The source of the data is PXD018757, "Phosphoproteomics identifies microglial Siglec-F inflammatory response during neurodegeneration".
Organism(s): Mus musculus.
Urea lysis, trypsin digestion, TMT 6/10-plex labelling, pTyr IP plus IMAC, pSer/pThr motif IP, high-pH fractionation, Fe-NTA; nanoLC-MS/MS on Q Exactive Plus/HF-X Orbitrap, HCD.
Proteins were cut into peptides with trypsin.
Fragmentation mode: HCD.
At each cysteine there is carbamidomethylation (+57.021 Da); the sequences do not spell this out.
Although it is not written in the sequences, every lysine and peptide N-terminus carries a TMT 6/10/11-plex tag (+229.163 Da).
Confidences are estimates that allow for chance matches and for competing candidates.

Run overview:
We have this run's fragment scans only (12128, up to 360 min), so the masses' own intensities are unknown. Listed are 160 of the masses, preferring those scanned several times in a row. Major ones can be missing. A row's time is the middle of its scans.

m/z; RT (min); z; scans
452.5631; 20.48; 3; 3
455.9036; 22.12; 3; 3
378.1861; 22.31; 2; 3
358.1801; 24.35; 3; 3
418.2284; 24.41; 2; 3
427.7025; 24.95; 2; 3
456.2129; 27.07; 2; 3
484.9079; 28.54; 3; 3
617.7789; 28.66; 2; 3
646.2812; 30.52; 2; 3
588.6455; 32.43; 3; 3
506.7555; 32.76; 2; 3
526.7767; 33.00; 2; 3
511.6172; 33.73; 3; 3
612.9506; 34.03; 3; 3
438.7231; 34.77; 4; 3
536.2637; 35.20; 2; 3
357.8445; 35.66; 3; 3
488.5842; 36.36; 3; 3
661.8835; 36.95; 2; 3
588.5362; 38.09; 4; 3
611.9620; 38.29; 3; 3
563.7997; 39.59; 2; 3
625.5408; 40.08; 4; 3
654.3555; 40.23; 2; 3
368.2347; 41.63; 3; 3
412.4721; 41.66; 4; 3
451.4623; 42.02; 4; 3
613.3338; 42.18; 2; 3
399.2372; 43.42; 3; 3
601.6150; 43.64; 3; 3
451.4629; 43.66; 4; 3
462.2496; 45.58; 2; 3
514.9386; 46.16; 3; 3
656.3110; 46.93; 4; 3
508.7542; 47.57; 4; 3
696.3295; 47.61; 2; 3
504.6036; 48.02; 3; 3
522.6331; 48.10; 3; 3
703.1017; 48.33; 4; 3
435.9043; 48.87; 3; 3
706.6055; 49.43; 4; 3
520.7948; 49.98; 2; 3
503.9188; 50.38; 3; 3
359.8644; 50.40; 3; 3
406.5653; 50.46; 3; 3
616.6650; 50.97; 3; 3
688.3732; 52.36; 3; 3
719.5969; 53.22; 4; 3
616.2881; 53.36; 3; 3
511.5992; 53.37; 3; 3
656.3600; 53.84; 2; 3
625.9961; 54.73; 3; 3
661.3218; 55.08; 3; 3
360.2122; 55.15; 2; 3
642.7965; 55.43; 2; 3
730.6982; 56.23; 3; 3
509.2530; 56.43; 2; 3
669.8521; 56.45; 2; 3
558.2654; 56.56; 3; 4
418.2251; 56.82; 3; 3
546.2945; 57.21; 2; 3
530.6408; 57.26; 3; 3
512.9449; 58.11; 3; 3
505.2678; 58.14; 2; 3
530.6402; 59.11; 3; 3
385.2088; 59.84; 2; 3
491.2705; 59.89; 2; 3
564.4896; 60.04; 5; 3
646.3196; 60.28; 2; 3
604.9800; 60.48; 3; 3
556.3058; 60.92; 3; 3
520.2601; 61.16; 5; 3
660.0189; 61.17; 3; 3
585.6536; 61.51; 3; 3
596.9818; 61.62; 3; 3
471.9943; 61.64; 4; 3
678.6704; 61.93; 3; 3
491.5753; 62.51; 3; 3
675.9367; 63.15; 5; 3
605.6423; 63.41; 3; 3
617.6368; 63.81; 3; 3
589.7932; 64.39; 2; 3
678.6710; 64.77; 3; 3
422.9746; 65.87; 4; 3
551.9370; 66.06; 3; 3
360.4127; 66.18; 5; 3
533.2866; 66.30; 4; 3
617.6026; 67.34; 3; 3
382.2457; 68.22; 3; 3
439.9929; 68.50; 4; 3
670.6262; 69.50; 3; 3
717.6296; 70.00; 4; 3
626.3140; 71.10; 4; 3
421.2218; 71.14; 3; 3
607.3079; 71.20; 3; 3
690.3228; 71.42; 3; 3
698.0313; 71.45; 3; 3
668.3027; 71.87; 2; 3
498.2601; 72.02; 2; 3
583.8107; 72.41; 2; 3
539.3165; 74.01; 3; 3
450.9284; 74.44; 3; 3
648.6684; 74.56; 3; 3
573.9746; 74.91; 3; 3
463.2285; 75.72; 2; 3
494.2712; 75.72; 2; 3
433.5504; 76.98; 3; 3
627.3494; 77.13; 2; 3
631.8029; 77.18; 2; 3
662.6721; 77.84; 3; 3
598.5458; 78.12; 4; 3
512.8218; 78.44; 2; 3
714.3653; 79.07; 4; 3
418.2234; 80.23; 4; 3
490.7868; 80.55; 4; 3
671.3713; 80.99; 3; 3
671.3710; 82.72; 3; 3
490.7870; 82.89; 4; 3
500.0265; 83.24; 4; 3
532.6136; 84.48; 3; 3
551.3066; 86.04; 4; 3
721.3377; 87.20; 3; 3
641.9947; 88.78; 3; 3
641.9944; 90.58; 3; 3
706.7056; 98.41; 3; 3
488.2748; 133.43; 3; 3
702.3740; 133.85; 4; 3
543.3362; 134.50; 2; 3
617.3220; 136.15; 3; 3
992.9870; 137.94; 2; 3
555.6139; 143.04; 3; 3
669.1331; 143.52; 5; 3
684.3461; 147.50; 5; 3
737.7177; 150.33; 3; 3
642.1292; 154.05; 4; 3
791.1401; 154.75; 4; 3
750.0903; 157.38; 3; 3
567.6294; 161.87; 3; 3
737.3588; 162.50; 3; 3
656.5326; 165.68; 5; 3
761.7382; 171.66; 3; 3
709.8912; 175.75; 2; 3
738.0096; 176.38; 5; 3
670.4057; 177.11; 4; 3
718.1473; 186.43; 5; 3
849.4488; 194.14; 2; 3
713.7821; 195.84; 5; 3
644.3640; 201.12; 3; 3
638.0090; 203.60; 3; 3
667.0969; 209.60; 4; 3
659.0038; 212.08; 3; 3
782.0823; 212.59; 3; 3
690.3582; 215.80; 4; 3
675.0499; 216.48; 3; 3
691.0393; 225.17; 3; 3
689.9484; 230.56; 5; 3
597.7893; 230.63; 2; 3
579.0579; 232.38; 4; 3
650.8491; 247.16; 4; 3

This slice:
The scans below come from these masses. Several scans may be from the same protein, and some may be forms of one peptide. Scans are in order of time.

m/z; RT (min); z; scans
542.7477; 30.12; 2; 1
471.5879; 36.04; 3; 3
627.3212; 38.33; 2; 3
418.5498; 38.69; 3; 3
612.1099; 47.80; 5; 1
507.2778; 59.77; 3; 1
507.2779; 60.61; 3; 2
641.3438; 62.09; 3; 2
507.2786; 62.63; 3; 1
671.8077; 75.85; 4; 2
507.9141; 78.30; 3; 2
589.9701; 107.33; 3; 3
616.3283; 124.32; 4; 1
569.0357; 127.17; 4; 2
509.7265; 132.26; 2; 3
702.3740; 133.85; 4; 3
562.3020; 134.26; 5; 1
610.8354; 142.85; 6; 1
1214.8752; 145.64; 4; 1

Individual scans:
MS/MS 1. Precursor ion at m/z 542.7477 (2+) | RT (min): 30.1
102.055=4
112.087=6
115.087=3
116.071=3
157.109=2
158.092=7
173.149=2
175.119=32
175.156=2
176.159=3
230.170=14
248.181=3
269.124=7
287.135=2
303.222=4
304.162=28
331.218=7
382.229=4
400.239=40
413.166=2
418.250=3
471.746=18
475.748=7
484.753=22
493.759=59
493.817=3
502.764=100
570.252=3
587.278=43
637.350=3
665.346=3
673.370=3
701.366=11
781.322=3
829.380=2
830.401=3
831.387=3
Assignments: 175.119 = y1; 304.162 = y2; 587.278 = y5; 331.218 = b1; 157.109 = y1-H2O; 158.092 = y1-NH3; 287.135 = y2-NH3; 570.252 = y5-NH3; 400.239 = b2-H3PO4; 303.222 = a1; 493.759 = p-H3PO4²⁺; 413.166 = int. PGEE; 102.055 = immonium E; 112.087 = immonium R-NH3; 230.170 = tag ion
Peptide: TS(+79.97)PGEER
Confidence: almost certain
Next best: none
Source protein: Spectrin beta chain (Sptb, Q3UGX2)

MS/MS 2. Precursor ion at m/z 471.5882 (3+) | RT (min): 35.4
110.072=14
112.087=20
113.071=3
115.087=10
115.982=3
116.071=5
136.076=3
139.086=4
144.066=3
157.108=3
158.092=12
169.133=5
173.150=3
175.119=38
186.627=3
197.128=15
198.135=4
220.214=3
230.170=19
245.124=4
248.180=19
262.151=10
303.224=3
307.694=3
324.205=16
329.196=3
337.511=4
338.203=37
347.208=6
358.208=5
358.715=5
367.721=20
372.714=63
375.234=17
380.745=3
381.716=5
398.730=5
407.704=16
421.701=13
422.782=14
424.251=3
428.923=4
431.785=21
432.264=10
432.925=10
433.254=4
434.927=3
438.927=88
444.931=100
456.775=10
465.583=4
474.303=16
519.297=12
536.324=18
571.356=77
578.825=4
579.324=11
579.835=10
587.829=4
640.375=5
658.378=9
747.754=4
Assignments: 175.119 = y1; 262.151 = y2; 375.234 = y3; 474.303 = y4; 571.356 = y5; 432.264 = b2; 519.297 = b3; 338.203 = b4²⁺; 421.701 = b5²⁺; 157.108 = y1-H2O; 158.092 = y1-NH3; 245.124 = y2-NH3; 358.208 = y3-NH3; 640.375 = y6-H3PO4; 658.378 = b4-NH3; 329.196 = b4-H2O²⁺; 372.714 = b5-H3PO4²⁺; 303.224 = a1; 438.927 = p-H3PO4³⁺; 465.583 = p-H2O³⁺; 169.133 = int. PV-CO; 197.128 = int. PV; 112.087 = immonium R-NH3; 230.170 = tag ion
Peptide: TTSRS(+79.97)PVLSR
Confidence: almost certain
Next best: none
Source protein: Mitogen-activated protein kinase kinase kinase kinase 4 (Map4k4, P97820)

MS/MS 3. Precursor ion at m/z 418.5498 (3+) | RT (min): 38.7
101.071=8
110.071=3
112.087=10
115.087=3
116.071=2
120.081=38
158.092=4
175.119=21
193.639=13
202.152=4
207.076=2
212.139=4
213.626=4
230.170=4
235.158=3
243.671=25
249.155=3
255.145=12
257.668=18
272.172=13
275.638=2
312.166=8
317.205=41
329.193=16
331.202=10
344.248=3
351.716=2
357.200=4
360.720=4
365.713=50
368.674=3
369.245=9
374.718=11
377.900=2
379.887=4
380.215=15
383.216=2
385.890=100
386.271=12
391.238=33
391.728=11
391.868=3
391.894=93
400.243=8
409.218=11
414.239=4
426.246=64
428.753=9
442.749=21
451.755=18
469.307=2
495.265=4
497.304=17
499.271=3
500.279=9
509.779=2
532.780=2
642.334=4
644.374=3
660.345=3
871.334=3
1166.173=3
Assignments: 175.119 = y1; 272.172 = y2; 329.193 = y3; 426.246 = y4; 213.626 = y4²⁺; 386.271 = b1; 193.639 = b1²⁺; 257.668 = b2²⁺; 331.202 = b3²⁺; 158.092 = y1-NH3; 255.145 = y2-NH3; 312.166 = y3-NH3; 409.218 = y4-NH3; 495.265 = y5-H3PO4; 642.334 = y6-H3PO4; 497.304 = b2-NH3; 249.155 = b2-NH3²⁺; 644.374 = b3-NH3; 365.713 = b4-H3PO4²⁺; 414.239 = b5-H3PO4²⁺; 442.749 = b6-H3PO4²⁺; 385.890 = p-H3PO4³⁺; 101.071 = immonium Q; 112.087 = immonium R-NH3; 120.081 = immonium F; 230.170 = tag ion
Peptide: RQFS(+79.97)PGPR
Confidence: almost certain
Next best: none
Source protein: Neurobeachin (Nbea, Q9EPN1)

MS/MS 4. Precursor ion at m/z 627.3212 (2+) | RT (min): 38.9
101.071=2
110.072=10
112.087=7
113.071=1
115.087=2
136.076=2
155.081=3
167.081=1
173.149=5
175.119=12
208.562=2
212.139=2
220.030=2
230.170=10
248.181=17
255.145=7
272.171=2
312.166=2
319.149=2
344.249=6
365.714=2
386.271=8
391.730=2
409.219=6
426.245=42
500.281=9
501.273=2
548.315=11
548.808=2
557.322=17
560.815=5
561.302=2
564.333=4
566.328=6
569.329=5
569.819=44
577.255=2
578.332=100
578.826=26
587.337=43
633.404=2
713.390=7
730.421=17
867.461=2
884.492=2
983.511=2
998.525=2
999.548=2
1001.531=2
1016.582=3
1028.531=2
The same neutral mass as scan 3, at another charge and at about the same time. The peaks in common include that scan's b1, y1, y2 and y4.
Assignments: 175.119 = y1; 272.171 = y2; 426.245 = y4; 386.271 = b1; 255.145 = y2-NH3; 312.166 = y3-NH3; 409.219 = y4-NH3; 730.421 = b4-H3PO4; 365.714 = b4-H3PO4²⁺; 884.492 = b6-H3PO4; 633.404 = a3; 578.332 = p-H3PO4²⁺; 155.081 = int. PG; 101.071 = immonium Q; 112.087 = immonium R-NH3; 230.170 = tag ion
Peptide: RQFS(+79.97)PGPR
Confidence: almost certain
Next best: none
Source protein: Neurobeachin (Nbea, Q9EPN1)

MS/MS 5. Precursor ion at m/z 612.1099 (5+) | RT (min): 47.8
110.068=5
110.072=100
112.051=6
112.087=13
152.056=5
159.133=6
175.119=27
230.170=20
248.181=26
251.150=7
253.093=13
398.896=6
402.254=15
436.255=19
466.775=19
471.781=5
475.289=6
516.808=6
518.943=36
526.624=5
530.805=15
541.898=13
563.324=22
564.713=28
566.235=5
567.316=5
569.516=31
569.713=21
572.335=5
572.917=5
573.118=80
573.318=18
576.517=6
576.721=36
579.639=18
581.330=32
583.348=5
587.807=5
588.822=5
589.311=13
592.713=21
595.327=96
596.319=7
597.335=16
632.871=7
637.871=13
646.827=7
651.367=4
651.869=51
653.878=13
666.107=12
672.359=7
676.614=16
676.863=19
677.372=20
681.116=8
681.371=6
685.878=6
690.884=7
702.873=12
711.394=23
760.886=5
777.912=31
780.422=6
Assignments: none made
Peptide: not identified

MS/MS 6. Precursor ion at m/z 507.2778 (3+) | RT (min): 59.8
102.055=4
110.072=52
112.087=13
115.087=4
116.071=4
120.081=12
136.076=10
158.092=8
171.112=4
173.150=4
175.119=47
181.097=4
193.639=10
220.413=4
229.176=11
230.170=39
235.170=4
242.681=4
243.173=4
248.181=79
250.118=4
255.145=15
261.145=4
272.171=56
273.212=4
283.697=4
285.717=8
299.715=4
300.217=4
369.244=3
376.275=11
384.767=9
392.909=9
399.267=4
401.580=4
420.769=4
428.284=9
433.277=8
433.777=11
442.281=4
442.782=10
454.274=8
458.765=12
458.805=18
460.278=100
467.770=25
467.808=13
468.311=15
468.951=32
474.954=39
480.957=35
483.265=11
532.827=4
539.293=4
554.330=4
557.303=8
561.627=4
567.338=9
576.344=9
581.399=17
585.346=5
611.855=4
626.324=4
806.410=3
Assignments: 175.119 = y1; 272.171 = y2; 557.303 = y5; 193.639 = b1²⁺; 243.173 = b2²⁺; 299.715 = b3²⁺; 158.092 = y1-NH3; 255.145 = y2-NH3; 539.293 = y5-H2O; 626.324 = y6-H3PO4; 468.311 = b2-NH3; 581.399 = b3-NH3; 433.277 = b6-H3PO4²⁺; 112.087 = immonium R-NH3; 230.170 = tag ion
Peptide: RVLPTS(+79.97)PTSPR
Confidence: more likely than not
Next best: RVLPT(+79.97)SPTSPR, less likely
Source protein: SH3 and multiple ankyrin repeat domains protein 1 (Shank1, D3YZU1)

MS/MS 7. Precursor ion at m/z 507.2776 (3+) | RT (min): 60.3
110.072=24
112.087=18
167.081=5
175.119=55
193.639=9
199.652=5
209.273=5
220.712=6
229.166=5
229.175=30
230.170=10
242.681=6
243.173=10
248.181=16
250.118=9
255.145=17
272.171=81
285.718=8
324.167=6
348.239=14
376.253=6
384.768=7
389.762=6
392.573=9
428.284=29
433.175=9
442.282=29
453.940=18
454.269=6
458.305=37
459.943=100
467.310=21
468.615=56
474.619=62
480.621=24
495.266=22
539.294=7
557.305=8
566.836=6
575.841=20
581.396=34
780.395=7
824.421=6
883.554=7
Assignments: 175.119 = y1; 272.171 = y2; 193.639 = b1²⁺; 243.173 = b2²⁺; 348.239 = b4²⁺; 883.554 = b6; 442.282 = b6²⁺; 255.145 = y2-NH3; 539.294 = y5-H3PO4; 824.421 = y8-H3PO4; 581.396 = b3-NH3; 389.762 = b5-H2O²⁺; 575.841 = b9-H3PO4²⁺; 474.619 = p-H3PO4³⁺; 112.087 = immonium R-NH3; 230.170 = tag ion
Peptide: RVLPTSPTS(+79.97)PR
Confidence: highly likely
Next best: none
Source protein: SH3 and multiple ankyrin repeat domains protein 1 (Shank1, D3YZU1)

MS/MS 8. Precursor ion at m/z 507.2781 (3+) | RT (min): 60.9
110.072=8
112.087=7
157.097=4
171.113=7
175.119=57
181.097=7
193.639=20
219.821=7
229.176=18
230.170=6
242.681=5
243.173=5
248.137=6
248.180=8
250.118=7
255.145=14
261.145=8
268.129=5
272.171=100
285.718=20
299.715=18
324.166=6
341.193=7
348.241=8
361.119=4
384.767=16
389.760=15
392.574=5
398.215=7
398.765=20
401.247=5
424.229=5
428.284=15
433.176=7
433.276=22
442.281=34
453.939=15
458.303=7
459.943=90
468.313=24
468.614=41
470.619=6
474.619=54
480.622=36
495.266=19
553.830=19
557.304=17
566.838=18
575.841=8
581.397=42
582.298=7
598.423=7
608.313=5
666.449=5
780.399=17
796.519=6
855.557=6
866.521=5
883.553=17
Same precursor as scan 7. The peaks in common include scan 7's b1²⁺, b2²⁺, b4²⁺, b6, b6²⁺, y1 and y2.
Assignments: 175.119 = y1; 272.171 = y2; 193.639 = b1²⁺; 243.173 = b2²⁺; 598.423 = b3; 299.715 = b3²⁺; 348.241 = b4²⁺; 796.519 = b5; 398.765 = b5²⁺; 883.553 = b6; 442.281 = b6²⁺; 255.145 = y2-NH3; 341.193 = y3-H3PO4; 468.313 = b2-NH3; 581.397 = b3-NH3; 389.760 = b5-H2O²⁺; 866.521 = b6-NH3; 433.276 = b6-H2O²⁺; 575.841 = b9-H3PO4²⁺; 855.557 = a6; 474.619 = p-H3PO4³⁺; 112.087 = immonium R-NH3; 230.170 = tag ion
Peptide: RVLPTSPTS(+79.97)PR
Confidence: more likely than not
Next best: RVLPTS(+79.97)PTSPR, less likely
Source protein: SH3 and multiple ankyrin repeat domains protein 1 (Shank1, D3YZU1)

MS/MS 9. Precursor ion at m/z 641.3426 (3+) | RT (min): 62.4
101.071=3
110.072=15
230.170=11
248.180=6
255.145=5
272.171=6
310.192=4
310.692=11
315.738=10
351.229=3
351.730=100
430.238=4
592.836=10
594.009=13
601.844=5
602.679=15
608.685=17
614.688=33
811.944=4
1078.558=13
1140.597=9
Assignments: 272.171 = y2; 430.238 = y4; 351.730 = b2²⁺; 255.145 = y2-NH3; 592.836 = b7-H3PO4²⁺; 608.685 = p-H3PO4³⁺; 101.071 = immonium Q; 230.170 = tag ion
Peptide: KDPSQTS(+79.97)PLGTPR
Confidence: more likely than not
Next best: KDPS(+79.97)QTSPLGTPR, less likely; KDPSQT(+79.97)SPLGTPR, less likely
Source protein: Pleckstrin homology domain-containing family A member 6 (Plekha6, Q7TQG1)

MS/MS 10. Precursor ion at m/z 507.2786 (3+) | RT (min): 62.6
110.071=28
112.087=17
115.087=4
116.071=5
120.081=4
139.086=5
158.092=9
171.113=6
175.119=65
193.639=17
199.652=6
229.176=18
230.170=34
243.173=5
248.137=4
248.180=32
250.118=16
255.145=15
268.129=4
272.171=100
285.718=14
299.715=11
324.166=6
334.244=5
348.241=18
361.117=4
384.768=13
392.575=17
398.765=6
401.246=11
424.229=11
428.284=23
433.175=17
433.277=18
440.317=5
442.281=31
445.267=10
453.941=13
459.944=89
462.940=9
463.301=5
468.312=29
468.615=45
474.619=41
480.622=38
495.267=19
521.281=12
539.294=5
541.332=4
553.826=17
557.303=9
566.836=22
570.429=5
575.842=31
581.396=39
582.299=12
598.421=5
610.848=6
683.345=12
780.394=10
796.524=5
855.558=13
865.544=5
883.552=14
Same precursor as scan 7, but 2 min later. Shared peaks include that scan's b1²⁺, b2²⁺, b4²⁺, b6, b6²⁺, y1 and y2.
Assignments: 175.119 = y1; 272.171 = y2; 193.639 = b1²⁺; 243.173 = b2²⁺; 598.421 = b3; 299.715 = b3²⁺; 348.241 = b4²⁺; 796.524 = b5; 398.765 = b5²⁺; 883.552 = b6; 442.281 = b6²⁺; 541.332 = b8²⁺; 158.092 = y1-NH3; 255.145 = y2-NH3; 539.294 = y5-H3PO4; 468.312 = b2-NH3; 581.396 = b3-NH3; 865.544 = b6-H2O; 433.277 = b6-H2O²⁺; 575.842 = b9-H3PO4²⁺; 570.429 = a3; 855.558 = a6; 474.619 = p-H3PO4³⁺; 112.087 = immonium R-NH3; 230.170 = tag ion
Peptide: RVLPTSPTS(+79.97)PR
Confidence: highly likely
Next best: RVLPTS(+79.97)PTSPR, less likely
Source protein: SH3 and multiple ankyrin repeat domains protein 1 (Shank1, D3YZU1)

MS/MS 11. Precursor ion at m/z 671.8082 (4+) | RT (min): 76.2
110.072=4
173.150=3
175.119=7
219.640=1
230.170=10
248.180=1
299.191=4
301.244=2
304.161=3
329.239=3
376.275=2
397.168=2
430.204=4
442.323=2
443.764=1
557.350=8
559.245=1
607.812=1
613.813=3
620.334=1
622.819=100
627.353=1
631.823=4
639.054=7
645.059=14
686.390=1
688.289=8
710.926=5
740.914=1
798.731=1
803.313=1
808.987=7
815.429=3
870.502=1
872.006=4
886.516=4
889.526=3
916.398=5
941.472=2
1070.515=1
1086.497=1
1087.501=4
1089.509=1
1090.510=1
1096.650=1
Assignments: none made
Peptide: no confident match

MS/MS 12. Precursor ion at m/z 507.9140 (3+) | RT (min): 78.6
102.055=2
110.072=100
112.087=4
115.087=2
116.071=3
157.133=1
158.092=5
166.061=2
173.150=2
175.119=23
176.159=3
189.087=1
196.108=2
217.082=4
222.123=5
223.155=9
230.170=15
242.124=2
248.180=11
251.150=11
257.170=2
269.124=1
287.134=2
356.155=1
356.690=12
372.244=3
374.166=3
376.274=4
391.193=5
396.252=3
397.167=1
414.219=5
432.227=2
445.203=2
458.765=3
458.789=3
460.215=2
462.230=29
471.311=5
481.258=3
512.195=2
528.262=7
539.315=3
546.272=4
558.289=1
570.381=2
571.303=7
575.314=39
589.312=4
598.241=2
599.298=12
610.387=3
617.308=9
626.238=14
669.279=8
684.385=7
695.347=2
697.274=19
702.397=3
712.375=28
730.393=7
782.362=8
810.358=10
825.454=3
Assignments: 175.119 = y1; 391.193 = y3; 462.230 = y4; 575.314 = y5; 712.375 = y6; 356.690 = y6²⁺; 825.454 = y7; 397.167 = b1; 512.195 = b2; 626.238 = b3; 697.274 = b4; 810.358 = b5; 158.092 = y1-NH3; 287.134 = y2-NH3; 374.166 = y3-NH3; 445.203 = y4-NH3; 558.289 = y5-NH3; 695.347 = y6-NH3; 414.219 = b2-H3PO4; 528.262 = b3-H3PO4; 599.298 = b4-H3PO4; 598.241 = a3; 669.279 = a4; 782.362 = a5; 189.087 = int. SE-CO; 217.082 = int. SE; 223.155 = int. LH-CO; 251.150 = int. LH; 102.055 = immonium E; 110.072 = immonium H; 112.087 = immonium R-NH3; 230.170 = tag ion
Peptide: S(+79.97)DNALHLASER
Confidence: almost certain
Next best: none
Source protein: Prickle-like protein 2 (Prickle2, Q80Y24)

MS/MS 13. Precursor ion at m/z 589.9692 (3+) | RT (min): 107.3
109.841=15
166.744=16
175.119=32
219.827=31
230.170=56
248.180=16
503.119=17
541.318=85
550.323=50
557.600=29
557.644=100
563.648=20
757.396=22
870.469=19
Assignments: none made
Peptide: none found

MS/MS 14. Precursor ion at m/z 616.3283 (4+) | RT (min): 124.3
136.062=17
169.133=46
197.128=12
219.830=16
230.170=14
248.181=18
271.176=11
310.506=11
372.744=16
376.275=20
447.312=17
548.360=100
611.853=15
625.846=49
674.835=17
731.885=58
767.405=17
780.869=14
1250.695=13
Assignments: none made
Peptide: no confident match

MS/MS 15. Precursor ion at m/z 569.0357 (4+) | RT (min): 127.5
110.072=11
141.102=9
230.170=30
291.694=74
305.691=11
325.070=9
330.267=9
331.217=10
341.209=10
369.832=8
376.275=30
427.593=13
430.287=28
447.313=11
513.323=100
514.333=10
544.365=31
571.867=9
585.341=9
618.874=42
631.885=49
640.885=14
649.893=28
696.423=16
Assignments: none made
Peptide: none found

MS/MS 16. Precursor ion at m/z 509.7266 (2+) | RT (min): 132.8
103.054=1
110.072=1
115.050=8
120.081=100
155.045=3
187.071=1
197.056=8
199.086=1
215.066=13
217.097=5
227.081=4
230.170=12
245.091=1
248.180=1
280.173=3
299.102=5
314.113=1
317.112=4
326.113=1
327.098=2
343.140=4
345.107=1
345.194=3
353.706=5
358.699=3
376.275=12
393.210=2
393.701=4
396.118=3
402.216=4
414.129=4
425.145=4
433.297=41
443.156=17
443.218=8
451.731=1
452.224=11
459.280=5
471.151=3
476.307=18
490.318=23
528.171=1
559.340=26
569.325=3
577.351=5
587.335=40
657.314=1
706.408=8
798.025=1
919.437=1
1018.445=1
Assignments: none made
Peptide: none found

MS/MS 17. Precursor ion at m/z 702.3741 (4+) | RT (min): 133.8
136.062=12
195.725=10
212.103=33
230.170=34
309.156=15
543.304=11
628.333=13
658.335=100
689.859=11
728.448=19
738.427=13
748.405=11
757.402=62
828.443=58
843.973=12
Assignments: 728.448 = y5; 543.304 = b3; 658.335 = b4; 757.402 = b5; 828.443 = b6; 738.427 = y12-H3PO4²⁺; 843.973 = y14-H3PO4²⁺; 212.103 = int. PN; 309.156 = int. PPN; 230.170 = tag ion
Peptide: QGQDVAPPPNPVPQRTS(+79.97)PTGPK
Confidence: more likely than not
Next best: QGQDVAPPPNPVPQRT(+79.97)SPTGPK, less likely
Source protein: Microtubule-associated protein RP/EB family member 3 (Mapre3, D3Z6G3)

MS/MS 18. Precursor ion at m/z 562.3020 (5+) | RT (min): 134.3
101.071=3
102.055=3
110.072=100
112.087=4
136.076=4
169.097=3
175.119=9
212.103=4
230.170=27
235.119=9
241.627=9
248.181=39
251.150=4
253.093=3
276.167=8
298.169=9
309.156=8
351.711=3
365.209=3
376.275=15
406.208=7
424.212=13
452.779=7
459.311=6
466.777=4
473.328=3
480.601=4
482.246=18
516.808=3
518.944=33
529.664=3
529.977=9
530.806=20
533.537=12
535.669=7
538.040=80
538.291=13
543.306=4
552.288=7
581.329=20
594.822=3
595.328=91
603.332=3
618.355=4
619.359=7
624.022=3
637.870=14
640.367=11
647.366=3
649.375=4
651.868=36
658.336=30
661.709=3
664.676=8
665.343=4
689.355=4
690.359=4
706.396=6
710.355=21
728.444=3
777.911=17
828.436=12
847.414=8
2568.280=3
Assignments: 376.275 = y1; 473.328 = y2; 728.444 = y5; 689.355 = y10²⁺; 543.306 = b3; 658.336 = b4; 828.436 = b6; 640.367 = y10-H3PO4²⁺; 101.071 = immonium Q; 112.087 = immonium R-NH3; 230.170 = tag ion
Peptide: QGQDVAPPPNPVPQRTS(+79.97)PTGPK via the M+1 peak
Confidence: more likely than not
Next best: QGQDVAPPPNPVPQRT(+79.97)SPTGPK via the M+1 peak, less likely
Source protein: Microtubule-associated protein RP/EB family member 3 (Mapre3, D3Z6G3)

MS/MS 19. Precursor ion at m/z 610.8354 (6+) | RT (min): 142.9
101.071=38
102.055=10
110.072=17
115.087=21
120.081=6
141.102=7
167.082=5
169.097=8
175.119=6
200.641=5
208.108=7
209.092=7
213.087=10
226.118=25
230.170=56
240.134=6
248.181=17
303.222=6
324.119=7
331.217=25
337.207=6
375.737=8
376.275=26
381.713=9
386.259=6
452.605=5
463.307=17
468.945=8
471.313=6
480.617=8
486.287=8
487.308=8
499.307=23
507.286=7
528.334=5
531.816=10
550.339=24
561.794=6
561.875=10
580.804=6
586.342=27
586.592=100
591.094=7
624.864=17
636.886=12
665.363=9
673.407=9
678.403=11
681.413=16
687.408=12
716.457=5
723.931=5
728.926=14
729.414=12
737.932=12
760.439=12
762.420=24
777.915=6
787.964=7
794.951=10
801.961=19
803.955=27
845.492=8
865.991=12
Assignments: 376.275 = y1; 463.307 = y2; 550.339 = y3; 665.363 = y4; 762.420 = y5; 381.713 = y5²⁺; 624.864 = y7²⁺; 760.439 = y10²⁺; 803.955 = y11²⁺; 331.217 = b1; 499.307 = b3; 580.804 = b8²⁺; 794.951 = y11-H2O²⁺; 531.816 = b8-H3PO4²⁺; 636.886 = b10-H3PO4²⁺; 687.408 = b11-H3PO4²⁺; 737.932 = b12-H3PO4²⁺; 777.915 = b12-H2O²⁺; 801.961 = b13-H3PO4²⁺; 865.991 = b14-H3PO4²⁺; 303.222 = a1; 471.313 = a3; 101.071 = immonium Q; 102.055 = immonium E; 230.170 = tag ion
Peptide: TPALS(+79.97)PQRPLTTQQPQSGTLKEPDSSK
Confidence: almost certain
Next best: none
Source protein: Synapsin-2 (Syn2, Q64332)

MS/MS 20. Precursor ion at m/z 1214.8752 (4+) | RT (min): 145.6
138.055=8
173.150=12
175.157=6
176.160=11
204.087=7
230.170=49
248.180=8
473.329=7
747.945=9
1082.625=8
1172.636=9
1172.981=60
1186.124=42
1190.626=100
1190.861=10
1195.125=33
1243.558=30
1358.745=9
Assignments: none made
Peptide: none found

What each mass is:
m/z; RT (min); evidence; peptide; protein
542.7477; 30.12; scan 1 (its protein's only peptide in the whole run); TS(+79.97)PGEER; Sptb (rests on one peptide)
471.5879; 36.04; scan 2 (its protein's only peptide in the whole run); TTSRS(+79.97)PVLSR; Map4k4 (rests on one peptide)
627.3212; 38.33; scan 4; RQFS(+79.97)PGPR; Nbea
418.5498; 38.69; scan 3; RQFS(+79.97)PGPR; Nbea
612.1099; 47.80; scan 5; unknown; -
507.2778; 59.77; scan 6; RVLPTS(+79.97)PTSPR (site uncertain); Shank1
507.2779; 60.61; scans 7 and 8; RVLPTSPTS(+79.97)PR; Shank1
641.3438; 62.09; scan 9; KDPSQTS(+79.97)PLGTPR (site uncertain); Plekha6
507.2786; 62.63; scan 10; RVLPTSPTS(+79.97)PR (site uncertain); Shank1
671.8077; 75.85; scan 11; unknown; -
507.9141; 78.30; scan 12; S(+79.97)DNALHLASER; Prickle2
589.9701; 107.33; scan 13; unknown; -
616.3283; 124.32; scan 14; unknown; -
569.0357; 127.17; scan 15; unknown; -
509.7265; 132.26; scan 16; unknown; -
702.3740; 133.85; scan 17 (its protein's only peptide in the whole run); QGQDVAPPPNPVPQRTS(+79.97)PTGPK (site uncertain); Mapre3 (rests on one peptide)
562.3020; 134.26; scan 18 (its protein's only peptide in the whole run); QGQDVAPPPNPVPQRTS(+79.97)PTGPK via the M+1 peak (site uncertain); Mapre3 (rests on one peptide)
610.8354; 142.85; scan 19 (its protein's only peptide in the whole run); TPALS(+79.97)PQRPLTTQQPQSGTLKEPDSSK; Syn2 (rests on one peptide)
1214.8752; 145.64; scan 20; unknown; -